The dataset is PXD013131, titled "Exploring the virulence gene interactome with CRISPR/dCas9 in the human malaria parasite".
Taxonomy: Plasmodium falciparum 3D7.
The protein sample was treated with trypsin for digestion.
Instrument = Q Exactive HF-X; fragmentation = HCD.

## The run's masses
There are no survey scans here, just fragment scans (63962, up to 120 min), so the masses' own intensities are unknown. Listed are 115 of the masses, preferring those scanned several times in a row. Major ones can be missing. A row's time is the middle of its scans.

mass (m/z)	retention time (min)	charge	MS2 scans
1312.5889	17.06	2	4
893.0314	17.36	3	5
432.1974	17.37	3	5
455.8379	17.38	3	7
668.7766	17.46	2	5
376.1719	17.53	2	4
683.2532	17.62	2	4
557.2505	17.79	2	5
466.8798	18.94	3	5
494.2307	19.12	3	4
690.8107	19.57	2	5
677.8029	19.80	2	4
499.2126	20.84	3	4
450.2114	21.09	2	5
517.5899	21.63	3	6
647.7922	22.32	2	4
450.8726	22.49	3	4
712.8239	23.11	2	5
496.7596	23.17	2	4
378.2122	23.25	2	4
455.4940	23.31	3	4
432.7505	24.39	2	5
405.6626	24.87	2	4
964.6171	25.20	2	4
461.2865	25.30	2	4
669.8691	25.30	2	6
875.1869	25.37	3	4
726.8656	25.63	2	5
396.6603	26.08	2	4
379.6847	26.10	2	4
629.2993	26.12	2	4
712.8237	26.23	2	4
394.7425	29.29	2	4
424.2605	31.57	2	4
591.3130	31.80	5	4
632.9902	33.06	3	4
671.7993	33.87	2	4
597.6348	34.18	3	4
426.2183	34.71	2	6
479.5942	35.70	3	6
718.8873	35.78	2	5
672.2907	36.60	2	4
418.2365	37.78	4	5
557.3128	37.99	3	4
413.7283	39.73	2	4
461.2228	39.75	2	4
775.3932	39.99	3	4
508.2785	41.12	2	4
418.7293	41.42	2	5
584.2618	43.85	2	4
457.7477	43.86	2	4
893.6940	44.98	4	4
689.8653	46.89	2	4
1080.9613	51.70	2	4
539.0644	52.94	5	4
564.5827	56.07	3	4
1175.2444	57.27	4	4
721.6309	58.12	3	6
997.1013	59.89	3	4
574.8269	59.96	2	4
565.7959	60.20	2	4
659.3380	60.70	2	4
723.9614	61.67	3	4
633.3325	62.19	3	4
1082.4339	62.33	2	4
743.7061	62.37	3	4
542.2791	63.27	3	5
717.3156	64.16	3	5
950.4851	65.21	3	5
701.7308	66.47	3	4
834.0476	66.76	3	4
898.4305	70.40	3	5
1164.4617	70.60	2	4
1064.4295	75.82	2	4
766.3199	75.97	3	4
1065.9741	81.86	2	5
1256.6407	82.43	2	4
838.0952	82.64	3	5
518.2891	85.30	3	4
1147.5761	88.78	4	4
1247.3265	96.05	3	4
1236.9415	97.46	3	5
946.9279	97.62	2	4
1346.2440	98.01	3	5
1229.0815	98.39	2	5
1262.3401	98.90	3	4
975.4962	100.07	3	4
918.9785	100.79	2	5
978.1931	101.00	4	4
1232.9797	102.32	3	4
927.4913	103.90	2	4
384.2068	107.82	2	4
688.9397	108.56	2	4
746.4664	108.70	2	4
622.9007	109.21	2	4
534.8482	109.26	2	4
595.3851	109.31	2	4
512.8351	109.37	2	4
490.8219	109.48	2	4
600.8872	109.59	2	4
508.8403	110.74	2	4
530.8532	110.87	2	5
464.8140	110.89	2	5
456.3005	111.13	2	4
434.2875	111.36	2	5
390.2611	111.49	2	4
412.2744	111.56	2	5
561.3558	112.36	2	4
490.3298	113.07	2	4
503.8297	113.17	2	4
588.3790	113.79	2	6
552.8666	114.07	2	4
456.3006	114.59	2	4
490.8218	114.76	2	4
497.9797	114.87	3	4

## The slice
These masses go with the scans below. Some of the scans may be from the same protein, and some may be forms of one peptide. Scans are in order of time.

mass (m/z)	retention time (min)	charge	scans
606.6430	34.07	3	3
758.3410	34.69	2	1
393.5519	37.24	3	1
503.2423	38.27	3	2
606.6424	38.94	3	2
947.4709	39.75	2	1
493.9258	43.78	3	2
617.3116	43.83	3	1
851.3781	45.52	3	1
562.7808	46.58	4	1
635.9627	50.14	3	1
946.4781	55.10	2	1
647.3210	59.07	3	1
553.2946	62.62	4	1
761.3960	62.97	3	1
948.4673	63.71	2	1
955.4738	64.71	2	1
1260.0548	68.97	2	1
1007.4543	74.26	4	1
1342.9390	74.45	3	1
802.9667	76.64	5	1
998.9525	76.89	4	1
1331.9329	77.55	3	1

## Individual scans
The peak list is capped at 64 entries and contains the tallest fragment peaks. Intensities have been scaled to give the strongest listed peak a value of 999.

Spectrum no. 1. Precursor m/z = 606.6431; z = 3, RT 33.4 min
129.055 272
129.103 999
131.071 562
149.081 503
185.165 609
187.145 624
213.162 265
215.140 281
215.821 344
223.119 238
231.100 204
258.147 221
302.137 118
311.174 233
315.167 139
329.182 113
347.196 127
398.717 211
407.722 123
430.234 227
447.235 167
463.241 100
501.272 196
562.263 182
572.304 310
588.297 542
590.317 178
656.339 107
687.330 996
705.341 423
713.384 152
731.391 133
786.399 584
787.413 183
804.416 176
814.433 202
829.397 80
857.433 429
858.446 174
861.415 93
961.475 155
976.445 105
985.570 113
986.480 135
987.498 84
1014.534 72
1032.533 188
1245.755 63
Match: not identified

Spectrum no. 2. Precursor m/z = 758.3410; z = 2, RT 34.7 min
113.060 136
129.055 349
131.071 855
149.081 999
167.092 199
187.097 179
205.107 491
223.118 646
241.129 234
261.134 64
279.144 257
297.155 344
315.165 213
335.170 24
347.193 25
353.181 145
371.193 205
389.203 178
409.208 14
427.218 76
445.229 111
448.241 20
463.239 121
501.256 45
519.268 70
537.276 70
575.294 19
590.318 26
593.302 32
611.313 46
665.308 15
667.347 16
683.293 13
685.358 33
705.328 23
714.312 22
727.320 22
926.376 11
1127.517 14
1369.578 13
Match: GETTTEAVDAATAEK plus a sodium ion in place of a proton (+21.982 Da), site not determined
Estimated confidence: tentative, 40%
Source protein: Immunoglobulin G-binding protein G (spg, P06654, Streptococcus sp.), a common contaminant, if the peptide is right
Labelled peaks: 347.193 -> y3 | 448.241 -> y4 | 519.268 -> y5 | 590.318 -> y6 | 705.328 -> y7 | 1127.517 -> y11 | 665.308 -> y13^2 | 926.376 -> b9 | 1369.578 -> b14

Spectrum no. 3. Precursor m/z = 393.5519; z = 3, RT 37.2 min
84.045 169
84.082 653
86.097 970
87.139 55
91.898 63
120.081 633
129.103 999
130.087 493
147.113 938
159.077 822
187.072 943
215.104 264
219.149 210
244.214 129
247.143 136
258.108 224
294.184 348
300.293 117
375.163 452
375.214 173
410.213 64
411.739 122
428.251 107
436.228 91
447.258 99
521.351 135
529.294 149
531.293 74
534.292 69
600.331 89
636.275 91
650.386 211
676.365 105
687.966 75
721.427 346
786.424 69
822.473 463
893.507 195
Match: VDAATAEKVFK
Estimated confidence: confident, 99%
Source protein: Immunoglobulin G-binding protein G (spg, P06654, Streptococcus sp.), a common contaminant
Labelled peaks: 147.113 -> y1 | 294.184 -> y2 | 521.351 -> y4 | 650.386 -> y5 | 721.427 -> y6 | 822.473 -> y7 | 411.739 -> y7^2 | 893.507 -> y8 | 447.258 -> y8^2 | 215.104 -> b2 | 129.103 -> y1-H2O | 130.087 -> y1-NH3 | 531.293 -> y10-H2O^2 | 258.108 -> internal DAA | 428.251 -> internal AEKV | 84.045 -> imm(E-H2O) | 84.082 -> imm(K-NH3) | 120.081 -> imm(F)

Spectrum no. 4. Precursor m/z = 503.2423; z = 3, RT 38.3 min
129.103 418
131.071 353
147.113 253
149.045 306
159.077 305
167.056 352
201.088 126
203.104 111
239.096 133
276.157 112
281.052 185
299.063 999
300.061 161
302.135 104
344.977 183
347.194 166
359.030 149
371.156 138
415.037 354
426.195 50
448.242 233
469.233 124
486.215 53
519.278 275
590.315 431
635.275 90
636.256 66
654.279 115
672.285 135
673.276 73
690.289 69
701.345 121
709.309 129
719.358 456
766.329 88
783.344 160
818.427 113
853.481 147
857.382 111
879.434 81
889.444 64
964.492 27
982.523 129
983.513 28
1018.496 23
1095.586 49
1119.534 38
Match: no confident match

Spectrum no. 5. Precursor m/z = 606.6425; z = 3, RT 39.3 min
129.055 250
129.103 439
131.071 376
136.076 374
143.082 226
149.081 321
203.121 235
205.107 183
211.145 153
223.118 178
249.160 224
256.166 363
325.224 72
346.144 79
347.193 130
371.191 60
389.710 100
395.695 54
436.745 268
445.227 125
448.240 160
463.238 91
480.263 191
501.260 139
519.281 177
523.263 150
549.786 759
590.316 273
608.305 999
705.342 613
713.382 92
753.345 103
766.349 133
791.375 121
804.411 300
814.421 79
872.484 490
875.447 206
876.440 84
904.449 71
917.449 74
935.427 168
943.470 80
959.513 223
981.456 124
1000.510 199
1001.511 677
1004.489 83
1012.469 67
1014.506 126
Match: T[Dehydrated]LKGETTTEAVDAATAEK
Estimated confidence: doubtful, 30%
Alternatives: TLKGE[Dehydrated]TTTEAVDAATAEK - doubtful, 15%; TLKGETT[Dehydrated]TEAVDAATAEK - doubtful, 15%; TLKGET[Dehydrated]TTEAVDAATAEK - doubtful, 15%
Source protein: Immunoglobulin G-binding protein G (spg, P06654, Streptococcus sp.), a common contaminant, if the peptide is right
Labelled peaks for the first candidate: 347.193 -> y3 | 448.240 -> y4 | 519.281 -> y5 | 590.316 -> y6 | 705.342 -> y7 | 804.411 -> y8 | 875.447 -> y9 | 1004.489 -> y10 | 325.224 -> b3 | 713.382 -> b7 | 943.470 -> b9 | 1014.506 -> b10 | 129.103 -> y1-H2O | 463.238 -> b9-H2O^2

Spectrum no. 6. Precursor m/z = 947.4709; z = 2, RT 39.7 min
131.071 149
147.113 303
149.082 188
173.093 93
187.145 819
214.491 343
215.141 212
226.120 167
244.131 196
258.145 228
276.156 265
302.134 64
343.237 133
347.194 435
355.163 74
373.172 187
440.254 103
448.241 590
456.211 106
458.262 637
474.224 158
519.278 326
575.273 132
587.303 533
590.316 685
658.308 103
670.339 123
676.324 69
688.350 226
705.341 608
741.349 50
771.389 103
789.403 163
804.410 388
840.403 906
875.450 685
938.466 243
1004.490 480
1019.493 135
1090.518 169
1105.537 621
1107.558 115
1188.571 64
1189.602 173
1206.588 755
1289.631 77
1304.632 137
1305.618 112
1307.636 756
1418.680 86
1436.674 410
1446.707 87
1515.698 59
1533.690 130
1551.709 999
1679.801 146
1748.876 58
Match: unidentified

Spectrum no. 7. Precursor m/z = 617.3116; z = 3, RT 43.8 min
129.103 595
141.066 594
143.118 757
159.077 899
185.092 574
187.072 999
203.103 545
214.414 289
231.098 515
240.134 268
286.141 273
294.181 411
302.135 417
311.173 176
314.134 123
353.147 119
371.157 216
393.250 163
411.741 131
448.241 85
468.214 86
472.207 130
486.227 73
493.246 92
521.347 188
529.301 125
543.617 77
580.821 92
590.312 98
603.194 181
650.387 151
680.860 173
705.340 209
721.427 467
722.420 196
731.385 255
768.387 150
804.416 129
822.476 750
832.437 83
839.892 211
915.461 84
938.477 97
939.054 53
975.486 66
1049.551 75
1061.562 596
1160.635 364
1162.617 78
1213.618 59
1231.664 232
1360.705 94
Against scan 3, this peptide measures about 671.28 Da heavier. The peaks in common include that scan's y2, y4, y5, y6, y7 and y7^2.
Match: GETTTEAVD[Dehydrated]AATAEKVFK
Estimated confidence: fairly confident, 85%
Source protein: Immunoglobulin G-binding protein G (spg, P06654, Streptococcus sp.), a common contaminant
Labelled peaks: 294.181 -> y2 | 393.250 -> y3 | 521.347 -> y4 | 650.387 -> y5 | 721.427 -> y6 | 822.476 -> y7 | 411.741 -> y7^2 | 1061.562 -> y10 | 1160.635 -> y11 | 580.821 -> y11^2 | 1231.664 -> y12 | 1360.705 -> y13 | 680.860 -> y13^2 | 731.385 -> y14^2 | 832.437 -> y16^2 | 187.072 -> b2 | 129.103 -> y1-H2O | 371.157 -> b4-H2O | 472.207 -> b5-H2O | 159.077 -> a2 | 185.092 -> internal TT-H2O | 203.103 -> internal TT | 231.098 -> internal ET | 302.135 -> internal TEA

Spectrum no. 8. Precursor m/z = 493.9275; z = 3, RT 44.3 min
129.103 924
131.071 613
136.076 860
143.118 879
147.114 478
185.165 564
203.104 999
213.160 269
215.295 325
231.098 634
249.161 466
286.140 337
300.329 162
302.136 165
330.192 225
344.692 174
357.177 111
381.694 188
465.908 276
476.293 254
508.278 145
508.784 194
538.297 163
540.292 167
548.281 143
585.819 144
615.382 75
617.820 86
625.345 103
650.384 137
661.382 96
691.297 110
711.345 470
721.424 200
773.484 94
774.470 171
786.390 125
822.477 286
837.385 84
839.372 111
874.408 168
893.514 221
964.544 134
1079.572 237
Against scan 3, this peptide measures about 301.13 Da heavier. The peaks in common include scan 3's y1, y5, y6, y7 and y8.
Match: TEAVDAATAEKVFK
Estimated confidence: confident, 99%
Source protein: Immunoglobulin G-binding protein G (spg, P06654, Streptococcus sp.), a common contaminant
Labelled peaks: 147.114 -> y1 | 650.384 -> y5 | 721.424 -> y6 | 822.477 -> y7 | 893.514 -> y8 | 964.544 -> y9 | 1079.572 -> y10 | 540.292 -> y10^2 | 625.345 -> y12^2 | 231.098 -> b2 | 302.136 -> b3 | 129.103 -> y1-H2O | 203.104 -> a2 | 286.140 -> internal AVD | 357.177 -> internal AVDA

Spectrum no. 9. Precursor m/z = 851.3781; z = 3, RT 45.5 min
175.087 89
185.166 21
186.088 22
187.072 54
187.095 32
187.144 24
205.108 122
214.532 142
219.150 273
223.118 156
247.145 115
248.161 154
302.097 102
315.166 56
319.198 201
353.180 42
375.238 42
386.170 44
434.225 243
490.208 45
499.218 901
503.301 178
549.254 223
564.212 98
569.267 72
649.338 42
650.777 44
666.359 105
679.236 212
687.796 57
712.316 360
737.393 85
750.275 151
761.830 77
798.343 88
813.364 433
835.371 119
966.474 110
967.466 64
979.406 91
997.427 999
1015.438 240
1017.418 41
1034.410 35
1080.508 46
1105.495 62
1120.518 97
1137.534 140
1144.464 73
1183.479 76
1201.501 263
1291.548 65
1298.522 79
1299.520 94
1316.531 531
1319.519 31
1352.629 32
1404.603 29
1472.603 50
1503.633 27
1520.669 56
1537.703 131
Match: VFKQYANDNGVDGEW[Oxidation]TYDDATK
Estimated confidence: fairly confident, 90%
Source protein: Immunoglobulin G-binding protein G (spg, P06654, Streptococcus sp.), a common contaminant
Labelled peaks: 248.161 -> y2 | 319.198 -> y3 | 434.225 -> y4 | 549.254 -> y5 | 712.316 -> y6 | 813.364 -> y7 | 1015.438 -> y8 | 1144.464 -> y9 | 1201.501 -> y10 | 1316.531 -> y11 | 1472.603 -> y13 | 247.145 -> b2 | 375.238 -> b3 | 503.301 -> b4 | 666.359 -> b5 | 737.393 -> b6 | 966.474 -> b8 | 1080.508 -> b9 | 1137.534 -> b10 | 569.267 -> b10^2 | 1537.703 -> b14 | 997.427 -> y8-H2O | 499.218 -> y8-H2O^2 | 1183.479 -> y10-H2O | 1298.522 -> y11-H2O | 1299.520 -> y11-NH3 | 649.338 -> b5-NH3 | 1120.518 -> b10-NH3 | 1520.669 -> b14-NH3 | 219.150 -> a2 | 186.088 -> internal AN | 187.072 -> internal GE | 302.097 -> internal DGE | 386.170 -> internal DNGV

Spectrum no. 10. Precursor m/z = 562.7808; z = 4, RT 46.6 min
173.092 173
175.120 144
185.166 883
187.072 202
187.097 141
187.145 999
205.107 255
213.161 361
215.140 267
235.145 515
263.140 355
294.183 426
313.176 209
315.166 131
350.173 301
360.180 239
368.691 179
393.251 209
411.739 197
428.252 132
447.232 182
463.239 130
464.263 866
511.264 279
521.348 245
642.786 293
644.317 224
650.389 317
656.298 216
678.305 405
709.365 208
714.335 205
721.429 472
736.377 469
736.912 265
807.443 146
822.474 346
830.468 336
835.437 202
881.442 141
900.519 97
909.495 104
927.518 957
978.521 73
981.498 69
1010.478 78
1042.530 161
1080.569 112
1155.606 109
Relative to scan 8, the neutral mass is about 768.33 Da heavier. Shared peaks include scan 8's y5, y6 and y7.
Match: TLKGETTTEAVDAATAEKVFK plus a calcium ion in place of two protons (+37.947 Da), site not determined
Estimated confidence: fairly confident, 90%
Source protein: Immunoglobulin G-binding protein G (spg, P06654, Streptococcus sp.), a common contaminant
Labelled peaks: 294.183 -> y2 | 393.251 -> y3 | 521.348 -> y4 | 650.389 -> y5 | 721.429 -> y6 | 822.474 -> y7 | 411.739 -> y7^2 | 644.317 -> y12^2 | 215.140 -> b2 | 642.786 -> b12^2 | 678.305 -> b13^2 | 187.145 -> a2 | 315.166 -> internal KGE | 428.252 -> internal LKGE

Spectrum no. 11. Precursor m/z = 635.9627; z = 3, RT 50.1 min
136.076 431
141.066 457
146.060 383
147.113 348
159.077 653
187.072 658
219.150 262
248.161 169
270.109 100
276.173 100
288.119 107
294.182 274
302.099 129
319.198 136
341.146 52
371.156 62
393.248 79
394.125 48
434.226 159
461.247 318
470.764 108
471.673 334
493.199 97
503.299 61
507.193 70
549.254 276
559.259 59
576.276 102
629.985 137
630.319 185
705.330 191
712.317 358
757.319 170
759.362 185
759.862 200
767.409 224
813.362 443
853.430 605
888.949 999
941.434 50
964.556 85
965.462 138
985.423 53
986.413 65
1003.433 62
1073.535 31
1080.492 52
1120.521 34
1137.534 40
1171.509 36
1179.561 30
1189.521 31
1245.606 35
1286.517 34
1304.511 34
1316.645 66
Match: GETTTEAVDAATAEKVFK and a calcium ion in place of two protons (+37.947 Da), position not fixed by the fragments
Estimated confidence: tentative, 40%
Source protein: Immunoglobulin G-binding protein G (spg, P06654, Streptococcus sp.), a common contaminant, if the peptide is right
Labelled peaks: 147.113 -> y1 | 294.182 -> y2 | 393.248 -> y3 | 964.556 -> y9 | 559.259 -> y10^2 | 759.362 -> y14^2 | 187.072 -> b2 | 288.119 -> b3 | 757.319 -> b15^2 | 276.173 -> y2-H2O | 270.109 -> b3-H2O | 371.156 -> b4-H2O | 159.077 -> a2 | 759.862 -> y14^2 isotope

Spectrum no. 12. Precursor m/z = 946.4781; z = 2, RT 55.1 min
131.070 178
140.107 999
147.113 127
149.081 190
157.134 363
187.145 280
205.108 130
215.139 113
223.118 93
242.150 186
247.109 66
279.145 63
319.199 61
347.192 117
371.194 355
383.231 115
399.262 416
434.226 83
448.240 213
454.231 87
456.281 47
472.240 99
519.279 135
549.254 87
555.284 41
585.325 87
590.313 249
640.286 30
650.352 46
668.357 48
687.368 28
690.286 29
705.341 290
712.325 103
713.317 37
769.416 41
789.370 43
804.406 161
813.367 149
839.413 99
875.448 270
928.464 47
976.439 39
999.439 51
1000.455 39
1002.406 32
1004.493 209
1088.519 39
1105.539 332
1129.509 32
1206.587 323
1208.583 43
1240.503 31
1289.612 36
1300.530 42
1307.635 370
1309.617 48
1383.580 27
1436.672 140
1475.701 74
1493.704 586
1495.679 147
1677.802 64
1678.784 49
Match: TLK[Propionyl]GETTTEAVDAATAEK
Estimated confidence: fairly confident, 90%
Source protein: Immunoglobulin G-binding protein G (spg, P06654, Streptococcus sp.), a common contaminant
Labelled peaks: 147.113 -> y1 | 347.192 -> y3 | 448.240 -> y4 | 519.279 -> y5 | 590.313 -> y6 | 705.341 -> y7 | 804.406 -> y8 | 875.448 -> y9 | 1004.493 -> y10 | 1105.539 -> y11 | 1206.587 -> y12 | 1307.635 -> y13 | 1436.672 -> y14 | 1493.704 -> y15 | 839.413 -> y16^2 | 215.139 -> b2 | 399.262 -> b3 | 456.281 -> b4 | 585.325 -> b5 | 1088.519 -> y11-NH3 | 1289.612 -> y13-H2O | 1475.701 -> y15-H2O | 668.357 -> b6-H2O | 769.416 -> b7-H2O | 187.145 -> a2 | 242.150 -> internal K[Propionyl]G | 371.194 -> internal K[Propionyl]GE | 472.240 -> internal K[Propionyl]GET

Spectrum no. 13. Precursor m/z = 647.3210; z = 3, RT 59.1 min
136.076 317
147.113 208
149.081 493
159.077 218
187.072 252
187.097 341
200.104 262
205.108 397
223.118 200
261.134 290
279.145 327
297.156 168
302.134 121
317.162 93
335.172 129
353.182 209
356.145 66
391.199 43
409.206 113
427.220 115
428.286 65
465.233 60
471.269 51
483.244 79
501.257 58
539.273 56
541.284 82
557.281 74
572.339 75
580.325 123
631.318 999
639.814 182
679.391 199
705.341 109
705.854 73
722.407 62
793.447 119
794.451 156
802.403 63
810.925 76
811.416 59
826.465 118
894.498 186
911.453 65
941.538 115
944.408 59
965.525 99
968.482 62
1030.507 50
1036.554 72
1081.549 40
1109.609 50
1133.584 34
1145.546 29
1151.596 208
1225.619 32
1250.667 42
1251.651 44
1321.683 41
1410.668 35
Compared with scan 7, this peptide measures about 90.03 Da heavier. The peaks in common include scan 7's b2. Shifted by that mass: that scan's y10 to 1151.596, y11 to 1250.667, y12 to 1321.683.
Match: GETTTEAVDAATAEK[Lactyl]VFK
Estimated confidence: tentative, 55%
Source protein: Immunoglobulin G-binding protein G (spg, P06654, Streptococcus sp.), a common contaminant, if the peptide is right
Labelled peaks: 147.113 -> y1 | 722.407 -> y5 | 793.447 -> y6 | 894.498 -> y7 | 965.525 -> y8 | 1036.554 -> y9 | 1151.596 -> y10 | 1250.667 -> y11 | 1321.683 -> y12 | 187.072 -> b2 | 1133.584 -> y10-H2O | 159.077 -> a2

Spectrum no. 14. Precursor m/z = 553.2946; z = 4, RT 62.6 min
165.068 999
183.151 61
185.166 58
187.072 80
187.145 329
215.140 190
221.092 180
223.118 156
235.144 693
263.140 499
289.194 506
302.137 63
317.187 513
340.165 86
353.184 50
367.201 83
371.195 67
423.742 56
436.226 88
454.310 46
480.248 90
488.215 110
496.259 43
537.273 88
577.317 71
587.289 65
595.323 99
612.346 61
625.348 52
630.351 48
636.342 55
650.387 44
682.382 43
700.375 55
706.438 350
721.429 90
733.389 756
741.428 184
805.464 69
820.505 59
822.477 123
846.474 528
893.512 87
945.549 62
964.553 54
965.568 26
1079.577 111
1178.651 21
Against scan 10, the neutral mass is about 37.94 Da lighter. Recurring here: that scan's b2, y5, y6 and y7. Moved by the same mass, divided by the ion's charge: scan 10's y12^2 to 625.348.
Match: TLKGETTTEAVDAATAEKVFK
Estimated confidence: confident, 99%
Source protein: Immunoglobulin G-binding protein G (spg, P06654, Streptococcus sp.), a common contaminant
Labelled peaks: 650.387 -> y5 | 721.429 -> y6 | 822.477 -> y7 | 893.512 -> y8 | 964.553 -> y9 | 1079.577 -> y10 | 1178.651 -> y11 | 625.348 -> y12^2 | 215.140 -> b2 | 630.351 -> b6 | 317.187 -> y5-NH3^2 | 612.346 -> b6-H2O | 187.145 -> a2 | 302.137 -> internal TEA

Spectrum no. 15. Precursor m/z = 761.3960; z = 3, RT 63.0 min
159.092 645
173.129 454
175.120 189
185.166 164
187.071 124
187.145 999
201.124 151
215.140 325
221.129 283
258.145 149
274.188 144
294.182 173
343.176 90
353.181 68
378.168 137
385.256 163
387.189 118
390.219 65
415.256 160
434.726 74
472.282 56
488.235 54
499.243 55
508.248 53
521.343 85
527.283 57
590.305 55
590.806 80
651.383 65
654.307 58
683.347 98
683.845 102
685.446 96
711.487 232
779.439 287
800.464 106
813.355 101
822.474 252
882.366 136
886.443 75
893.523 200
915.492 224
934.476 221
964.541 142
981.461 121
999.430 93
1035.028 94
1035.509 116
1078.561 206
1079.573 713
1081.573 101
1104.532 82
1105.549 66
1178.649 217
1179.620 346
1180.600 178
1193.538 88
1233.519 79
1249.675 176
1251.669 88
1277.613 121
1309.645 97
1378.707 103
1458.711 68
Relative to scan 14, this peptide measures about 72.02 Da heavier. Recurring here: scan 14's b2, y7, y8, y9, y10 and y11.
Match: TLK[Lactyl]GETTTEAVDAATAEKVFK
Estimated confidence: leaning, 75%
Source protein: Immunoglobulin G-binding protein G (spg, P06654, Streptococcus sp.), a common contaminant, if the peptide is right
Labelled peaks: 294.182 -> y2 | 521.343 -> y4 | 822.474 -> y7 | 893.523 -> y8 | 964.541 -> y9 | 1079.573 -> y10 | 1178.649 -> y11 | 1249.675 -> y12 | 1378.707 -> y13 | 934.476 -> y18^2 | 215.140 -> b2 | 415.256 -> b3 | 472.282 -> b4 | 1104.532 -> b10 | 343.176 -> b6-NH3^2 | 886.443 -> b8-H2O | 508.248 -> b9-H2O^2 | 187.145 -> a2 | 387.189 -> internal K[Lactyl]GE | 488.235 -> internal K[Lactyl]GET

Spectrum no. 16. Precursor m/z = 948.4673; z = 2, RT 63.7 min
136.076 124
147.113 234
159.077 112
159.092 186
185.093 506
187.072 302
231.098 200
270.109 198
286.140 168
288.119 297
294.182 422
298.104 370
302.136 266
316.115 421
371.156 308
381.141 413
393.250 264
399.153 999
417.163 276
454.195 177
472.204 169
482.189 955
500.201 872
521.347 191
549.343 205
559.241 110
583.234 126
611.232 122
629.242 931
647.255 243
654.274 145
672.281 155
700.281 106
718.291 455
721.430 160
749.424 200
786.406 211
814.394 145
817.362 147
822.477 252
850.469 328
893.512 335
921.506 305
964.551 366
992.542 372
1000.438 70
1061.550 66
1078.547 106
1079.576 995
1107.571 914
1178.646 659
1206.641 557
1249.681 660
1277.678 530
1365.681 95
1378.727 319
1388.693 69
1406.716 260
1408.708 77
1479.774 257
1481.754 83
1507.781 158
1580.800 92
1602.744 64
Against scan 7, the neutral mass is about 46.01 Da heavier. Shared peaks include that scan's y2, y3, y4, y6 and y7.
Match: [Formyl]-GETTTEAVDAATAEKVFK
Estimated confidence: leaning, 65%
Alternatives: GET[Formyl]TTEAVDAATAEKVFK - doubtful, 15%; GETT[Formyl]TEAVDAATAEKVFK - doubtful, 5%
Source protein: Immunoglobulin G-binding protein G (spg, P06654, Streptococcus sp.), a common contaminant
Labelled peaks for the first candidate: 147.113 -> y1 | 294.182 -> y2 | 393.250 -> y3 | 521.347 -> y4 | 721.430 -> y6 | 822.477 -> y7 | 893.512 -> y8 | 964.551 -> y9 | 1079.576 -> y10 | 1178.646 -> y11 | 1249.681 -> y12 | 1378.727 -> y13 | 1479.774 -> y14 | 316.115 -> b3 | 417.163 -> b4 | 647.255 -> b6 | 718.291 -> b7 | 817.362 -> b8 | 1602.744 -> b16 | 298.104 -> b3-H2O | 399.153 -> b4-H2O | 500.201 -> b5-H2O | 629.242 -> b6-H2O | 700.281 -> b7-H2O | 187.072 -> a2 | 288.119 -> a3 | 231.098 -> internal ET | 286.140 -> internal AVD | 302.136 -> internal TEA

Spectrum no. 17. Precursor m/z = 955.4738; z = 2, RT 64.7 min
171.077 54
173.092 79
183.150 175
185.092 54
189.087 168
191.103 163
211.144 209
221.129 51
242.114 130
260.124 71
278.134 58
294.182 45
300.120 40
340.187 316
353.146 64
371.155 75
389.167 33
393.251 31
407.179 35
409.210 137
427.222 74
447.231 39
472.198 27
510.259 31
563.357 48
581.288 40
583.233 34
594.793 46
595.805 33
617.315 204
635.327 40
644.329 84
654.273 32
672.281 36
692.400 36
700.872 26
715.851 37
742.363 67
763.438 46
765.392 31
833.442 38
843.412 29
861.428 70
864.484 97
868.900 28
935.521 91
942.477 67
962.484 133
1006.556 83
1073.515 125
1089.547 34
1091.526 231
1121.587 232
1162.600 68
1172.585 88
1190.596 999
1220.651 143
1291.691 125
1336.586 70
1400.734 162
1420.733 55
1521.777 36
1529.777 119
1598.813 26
Compared with scan 7, the neutral mass is about 60.02 Da heavier. Recurring here: that scan's y2 and y3. Shifted by that mass: that scan's y10 to 1121.587, y11 to 1220.651, y12 to 1291.691, y13 to 1420.733.
Match: GETTTEAVDAATAEK[Acetyl]VFK
Estimated confidence: fairly confident, 90%
Source protein: Immunoglobulin G-binding protein G (spg, P06654, Streptococcus sp.), a common contaminant
Labelled peaks: 294.182 -> y2 | 393.251 -> y3 | 563.357 -> y4 | 692.400 -> y5 | 763.438 -> y6 | 864.484 -> y7 | 935.521 -> y8 | 1006.556 -> y9 | 1121.587 -> y10 | 1220.651 -> y11 | 1291.691 -> y12 | 1420.733 -> y13 | 1521.777 -> y14 | 389.167 -> b4 | 371.155 -> b4-H2O | 672.281 -> b7-H2O | 260.124 -> a3

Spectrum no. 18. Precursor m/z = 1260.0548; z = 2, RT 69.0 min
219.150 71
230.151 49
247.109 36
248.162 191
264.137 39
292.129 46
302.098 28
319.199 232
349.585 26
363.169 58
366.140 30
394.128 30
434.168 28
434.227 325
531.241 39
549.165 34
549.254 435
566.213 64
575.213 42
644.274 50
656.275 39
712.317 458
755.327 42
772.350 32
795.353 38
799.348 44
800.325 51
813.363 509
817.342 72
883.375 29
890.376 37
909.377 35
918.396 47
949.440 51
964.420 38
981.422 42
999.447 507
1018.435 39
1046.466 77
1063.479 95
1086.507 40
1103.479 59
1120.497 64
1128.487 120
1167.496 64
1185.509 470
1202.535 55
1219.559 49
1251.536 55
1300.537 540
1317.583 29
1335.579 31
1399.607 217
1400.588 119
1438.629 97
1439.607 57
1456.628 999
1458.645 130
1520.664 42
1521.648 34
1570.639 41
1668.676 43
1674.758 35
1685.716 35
Match: VFKQ[Ammonia-loss]YANDNGVDGEWTYDDATK
Estimated confidence: doubtful, 30%
Alternatives: VFKQYAN[Ammonia-loss]DNGVDGEWTYDDATK - doubtful, 25%; VFKQYANDN[Ammonia-loss]GVDGEWTYDDATK - doubtful, 10%
Source protein: Immunoglobulin G-binding protein G (spg, P06654, Streptococcus sp.), a common contaminant, if the peptide is right
Labelled peaks for the first candidate: 248.162 -> y2 | 319.199 -> y3 | 434.227 -> y4 | 549.254 -> y5 | 712.317 -> y6 | 813.363 -> y7 | 999.447 -> y8 | 1128.487 -> y9 | 1185.509 -> y10 | 1300.537 -> y11 | 1399.607 -> y12 | 1456.628 -> y13 | 1685.716 -> y15 | 949.440 -> b8 | 1063.479 -> b9 | 1120.497 -> b10 | 1520.664 -> b14 | 230.151 -> y2-H2O | 531.241 -> y5-H2O | 795.353 -> y7-H2O | 981.422 -> y8-H2O | 1167.496 -> y10-H2O | 1438.629 -> y13-H2O | 1439.607 -> y13-NH3 | 1668.676 -> y15-NH3 | 1046.466 -> b9-NH3 | 1103.479 -> b10-NH3 | 1317.583 -> b12-NH3 | 219.150 -> a2 | 1251.536 -> precursor-NH3^2 | 302.098 -> internal DGE | 394.128 -> internal YDD

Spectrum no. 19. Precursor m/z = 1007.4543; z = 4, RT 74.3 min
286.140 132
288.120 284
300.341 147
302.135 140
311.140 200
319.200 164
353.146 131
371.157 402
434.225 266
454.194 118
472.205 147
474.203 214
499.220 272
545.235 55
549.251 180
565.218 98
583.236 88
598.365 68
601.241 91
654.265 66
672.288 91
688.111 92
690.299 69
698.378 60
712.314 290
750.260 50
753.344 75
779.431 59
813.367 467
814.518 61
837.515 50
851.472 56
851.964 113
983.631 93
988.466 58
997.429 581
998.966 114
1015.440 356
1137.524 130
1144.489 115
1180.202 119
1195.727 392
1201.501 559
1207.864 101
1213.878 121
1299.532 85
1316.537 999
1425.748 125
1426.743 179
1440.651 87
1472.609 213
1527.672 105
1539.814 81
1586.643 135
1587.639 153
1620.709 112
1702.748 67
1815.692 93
Match: GETTTEAVDAATAEKVFKQYANDNGVDGEW[Oxidation]TYDDATK
Estimated confidence: tentative, 40%
Source protein: Immunoglobulin G-binding protein G (spg, P06654, Streptococcus sp.), a common contaminant, if the peptide is right
Labelled peaks: 319.200 -> y3 | 434.225 -> y4 | 549.251 -> y5 | 712.314 -> y6 | 813.367 -> y7 | 1015.440 -> y8 | 1144.489 -> y9 | 1201.501 -> y10 | 1316.537 -> y11 | 1472.609 -> y13 | 1586.643 -> y14 | 1440.651 -> y25^2 | 288.120 -> b3 | 690.299 -> b7 | 997.429 -> y8-H2O | 499.220 -> y8-H2O^2 | 371.157 -> b4-H2O | 472.205 -> b5-H2O | 601.241 -> b6-H2O | 672.288 -> b7-H2O | 286.140 -> internal AVD | 302.135 -> internal TEA | 1587.639 -> y14 isotope

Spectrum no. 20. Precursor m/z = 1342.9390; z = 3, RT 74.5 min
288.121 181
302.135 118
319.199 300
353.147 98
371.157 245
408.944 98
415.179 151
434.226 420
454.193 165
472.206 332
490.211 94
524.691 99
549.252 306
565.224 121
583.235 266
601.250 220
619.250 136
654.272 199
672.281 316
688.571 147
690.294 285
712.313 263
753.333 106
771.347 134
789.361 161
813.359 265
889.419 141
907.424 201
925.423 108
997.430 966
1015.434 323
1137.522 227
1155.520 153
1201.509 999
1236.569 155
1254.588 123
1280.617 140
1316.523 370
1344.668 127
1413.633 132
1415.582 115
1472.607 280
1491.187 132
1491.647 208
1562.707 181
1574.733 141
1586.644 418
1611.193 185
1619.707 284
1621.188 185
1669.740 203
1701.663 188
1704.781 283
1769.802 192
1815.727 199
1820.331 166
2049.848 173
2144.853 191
Relative to scan 9, the neutral mass is about 1474.68 Da heavier. The peaks in common include scan 9's y4, y5, y6, y7, y8, y10, y11 and y13.
Match: GETTTEAVDAATAEKVFKQYANDNGVDGEW[Oxidation]TYDDATK
Estimated confidence: leaning, 75%
Source protein: Immunoglobulin G-binding protein G (spg, P06654, Streptococcus sp.), a common contaminant, if the peptide is right
Labelled peaks: 319.199 -> y3 | 434.226 -> y4 | 549.252 -> y5 | 712.313 -> y6 | 813.359 -> y7 | 1015.434 -> y8 | 1201.509 -> y10 | 601.250 -> y10^2 | 1316.523 -> y11 | 1415.582 -> y12 | 1472.607 -> y13 | 1586.644 -> y14 | 1701.663 -> y15 | 1815.727 -> y16 | 2049.848 -> y18 | 1491.187 -> y26^2 | 1619.707 -> y29^2 | 1704.781 -> y31^2 | 288.121 -> b3 | 490.211 -> b5 | 619.250 -> b6 | 690.294 -> b7 | 789.361 -> b8 | 1574.733 -> b16 | 1413.633 -> b27^2 | 997.430 -> y8-H2O | 1611.193 -> y29-NH3^2 | 371.157 -> b4-H2O | 472.206 -> b5-H2O | 672.281 -> b7-H2O | 771.347 -> b8-H2O | 302.135 -> internal TEA | 415.179 -> internal EAVD

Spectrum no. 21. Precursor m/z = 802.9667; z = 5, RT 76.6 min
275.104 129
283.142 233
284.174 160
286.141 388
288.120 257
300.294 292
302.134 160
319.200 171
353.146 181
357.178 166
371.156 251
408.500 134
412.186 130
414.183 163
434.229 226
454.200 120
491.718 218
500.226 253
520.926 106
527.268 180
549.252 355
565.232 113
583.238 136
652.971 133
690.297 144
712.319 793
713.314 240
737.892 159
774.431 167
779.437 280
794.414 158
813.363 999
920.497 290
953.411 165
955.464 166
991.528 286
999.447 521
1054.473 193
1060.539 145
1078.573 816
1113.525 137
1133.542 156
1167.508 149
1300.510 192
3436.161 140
Against scan 9, the neutral mass is about 1458.68 Da heavier. Recurring here: scan 9's y3, y4, y5, y6 and y7.
Match: GETTTEAVDAATAEKVFKQYANDNGVDGEWTYDDATK
Estimated confidence: fairly confident, 90%
Source protein: Immunoglobulin G-binding protein G (spg, P06654, Streptococcus sp.), a common contaminant
Labelled peaks: 319.200 -> y3 | 434.229 -> y4 | 549.252 -> y5 | 712.319 -> y6 | 813.363 -> y7 | 999.447 -> y8 | 500.226 -> y8^2 | 288.120 -> b3 | 690.297 -> b7 | 491.718 -> y8-NH3^2 | 1167.508 -> y10-H2O | 371.156 -> b4-H2O | 286.141 -> internal AVD | 302.134 -> internal TEA | 357.178 -> internal AVDA

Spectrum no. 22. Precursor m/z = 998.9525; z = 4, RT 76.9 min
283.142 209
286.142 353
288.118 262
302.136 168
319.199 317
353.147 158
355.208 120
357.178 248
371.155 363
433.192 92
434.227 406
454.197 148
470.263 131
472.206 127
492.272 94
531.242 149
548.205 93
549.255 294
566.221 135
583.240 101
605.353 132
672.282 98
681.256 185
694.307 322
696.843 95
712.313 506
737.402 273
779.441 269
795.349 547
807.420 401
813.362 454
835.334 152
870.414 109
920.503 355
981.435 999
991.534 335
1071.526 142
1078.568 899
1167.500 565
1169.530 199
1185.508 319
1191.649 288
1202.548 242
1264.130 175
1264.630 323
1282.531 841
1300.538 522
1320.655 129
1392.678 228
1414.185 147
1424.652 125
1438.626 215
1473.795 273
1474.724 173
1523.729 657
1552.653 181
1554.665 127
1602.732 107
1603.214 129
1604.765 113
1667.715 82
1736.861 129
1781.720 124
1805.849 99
Match: not identified

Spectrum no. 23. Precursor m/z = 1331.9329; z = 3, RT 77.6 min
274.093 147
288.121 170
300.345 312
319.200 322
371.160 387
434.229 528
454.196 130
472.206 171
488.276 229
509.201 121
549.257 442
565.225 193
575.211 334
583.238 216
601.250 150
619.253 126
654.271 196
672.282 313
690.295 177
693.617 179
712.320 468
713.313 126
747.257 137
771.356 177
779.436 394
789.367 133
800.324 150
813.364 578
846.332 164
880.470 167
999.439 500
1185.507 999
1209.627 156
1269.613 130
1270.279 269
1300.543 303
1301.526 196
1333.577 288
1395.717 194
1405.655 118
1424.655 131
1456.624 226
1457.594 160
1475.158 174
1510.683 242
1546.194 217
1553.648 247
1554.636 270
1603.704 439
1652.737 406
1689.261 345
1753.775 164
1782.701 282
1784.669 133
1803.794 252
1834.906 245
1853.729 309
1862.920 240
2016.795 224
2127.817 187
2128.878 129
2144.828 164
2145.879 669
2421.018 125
Against scan 21, this peptide measures about 17.02 Da lighter. The peaks in common include scan 21's b3, b7, y3, y4, y5, y6, y7 and y8.
Match: GETTTEAVDAATAEKVFKQYANDN[Ammonia-loss]GVDGEWTYDDATK
Estimated confidence: tentative, 60%
Alternatives: GETTTEAVDAATAEKVFKQYAN[Ammonia-loss]DNGVDGEWTYDDATK - doubtful, 10%
Source protein: Immunoglobulin G-binding protein G (spg, P06654, Streptococcus sp.), a common contaminant, if the peptide is right
Labelled peaks for the first candidate: 319.200 -> y3 | 434.229 -> y4 | 549.257 -> y5 | 712.320 -> y6 | 813.364 -> y7 | 999.439 -> y8 | 1185.507 -> y10 | 1300.543 -> y11 | 1456.624 -> y13 | 1553.648 -> y14 | 1782.701 -> y16 | 1853.729 -> y17 | 2016.795 -> y18 | 2144.828 -> y19 | 1652.737 -> y30^2 | 288.121 -> b3 | 619.253 -> b6 | 690.295 -> b7 | 789.367 -> b8 | 2127.817 -> y19-NH3 | 371.160 -> b4-H2O | 472.206 -> b5-H2O | 601.250 -> b6-H2O | 672.282 -> b7-H2O | 771.356 -> b8-H2O | 1424.655 -> b28-H2O^2

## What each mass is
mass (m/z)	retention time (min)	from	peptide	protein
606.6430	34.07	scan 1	unassigned	-
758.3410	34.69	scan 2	GETTTEAVDAATAEK + a sodium ion in place of a proton (+21.982 Da) (site open) (only a guess)	spg of Streptococcus sp., a contaminant, if the peptide is right
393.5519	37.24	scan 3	VDAATAEKVFK	spg of Streptococcus sp., a contaminant
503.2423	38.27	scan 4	unassigned	-
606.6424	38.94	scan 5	T[Dehydrated]LKGETTTEAVDAATAEK (only a guess)	spg of Streptococcus sp., a contaminant, if the peptide is right
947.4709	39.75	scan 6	unassigned	-
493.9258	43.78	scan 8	TEAVDAATAEKVFK	spg of Streptococcus sp., a contaminant
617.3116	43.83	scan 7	GETTTEAVD[Dehydrated]AATAEKVFK	spg of Streptococcus sp., a contaminant
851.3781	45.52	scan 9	VFKQYANDNGVDGEW[Oxidation]TYDDATK	spg of Streptococcus sp., a contaminant
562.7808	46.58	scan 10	TLKGETTTEAVDAATAEKVFK and a calcium ion in place of two protons (+37.947 Da), position not fixed by the fragments	spg of Streptococcus sp., a contaminant
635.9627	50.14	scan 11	GETTTEAVDAATAEKVFK and a calcium ion in place of two protons (+37.947 Da), position not fixed by the fragments (only a guess)	spg of Streptococcus sp., a contaminant, if the peptide is right
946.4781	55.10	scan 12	TLK[Propionyl]GETTTEAVDAATAEK	spg of Streptococcus sp., a contaminant
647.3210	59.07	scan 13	GETTTEAVDAATAEK[Lactyl]VFK (uncertain)	spg of Streptococcus sp., a contaminant, if the peptide is right
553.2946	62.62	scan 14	TLKGETTTEAVDAATAEKVFK	spg of Streptococcus sp., a contaminant
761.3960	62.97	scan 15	TLK[Lactyl]GETTTEAVDAATAEKVFK (uncertain)	spg of Streptococcus sp., a contaminant, if the peptide is right
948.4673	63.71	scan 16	[Formyl]-GETTTEAVDAATAEKVFK (site uncertain)	spg of Streptococcus sp., a contaminant
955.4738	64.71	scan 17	GETTTEAVDAATAEK[Acetyl]VFK	spg of Streptococcus sp., a contaminant
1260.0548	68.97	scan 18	VFKQ[Ammonia-loss]YANDNGVDGEWTYDDATK (only a guess)	spg of Streptococcus sp., a contaminant, if the peptide is right
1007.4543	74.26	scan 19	GETTTEAVDAATAEKVFKQYANDNGVDGEW[Oxidation]TYDDATK (only a guess)	spg of Streptococcus sp., a contaminant, if the peptide is right
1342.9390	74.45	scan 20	GETTTEAVDAATAEKVFKQYANDNGVDGEW[Oxidation]TYDDATK (uncertain)	spg of Streptococcus sp., a contaminant, if the peptide is right
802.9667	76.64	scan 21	GETTTEAVDAATAEKVFKQYANDNGVDGEWTYDDATK	spg of Streptococcus sp., a contaminant
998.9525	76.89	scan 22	unassigned	-
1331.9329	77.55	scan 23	GETTTEAVDAATAEKVFKQYANDN[Ammonia-loss]GVDGEWTYDDATK (uncertain)	spg of Streptococcus sp., a contaminant, if the peptide is right

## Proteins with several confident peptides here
- Scans 3, 7, 8, 9, 10, 12, 14, 16, 17 and 21: 7 peptides of Immunoglobulin G-binding protein G (spg, P06654, Streptococcus sp.), a common contaminant. These scans cover residues 237-276 of its 448 residues. Scans 2, 5, 11, 13, 15, 18, 19, 20 and 23 may belong here too.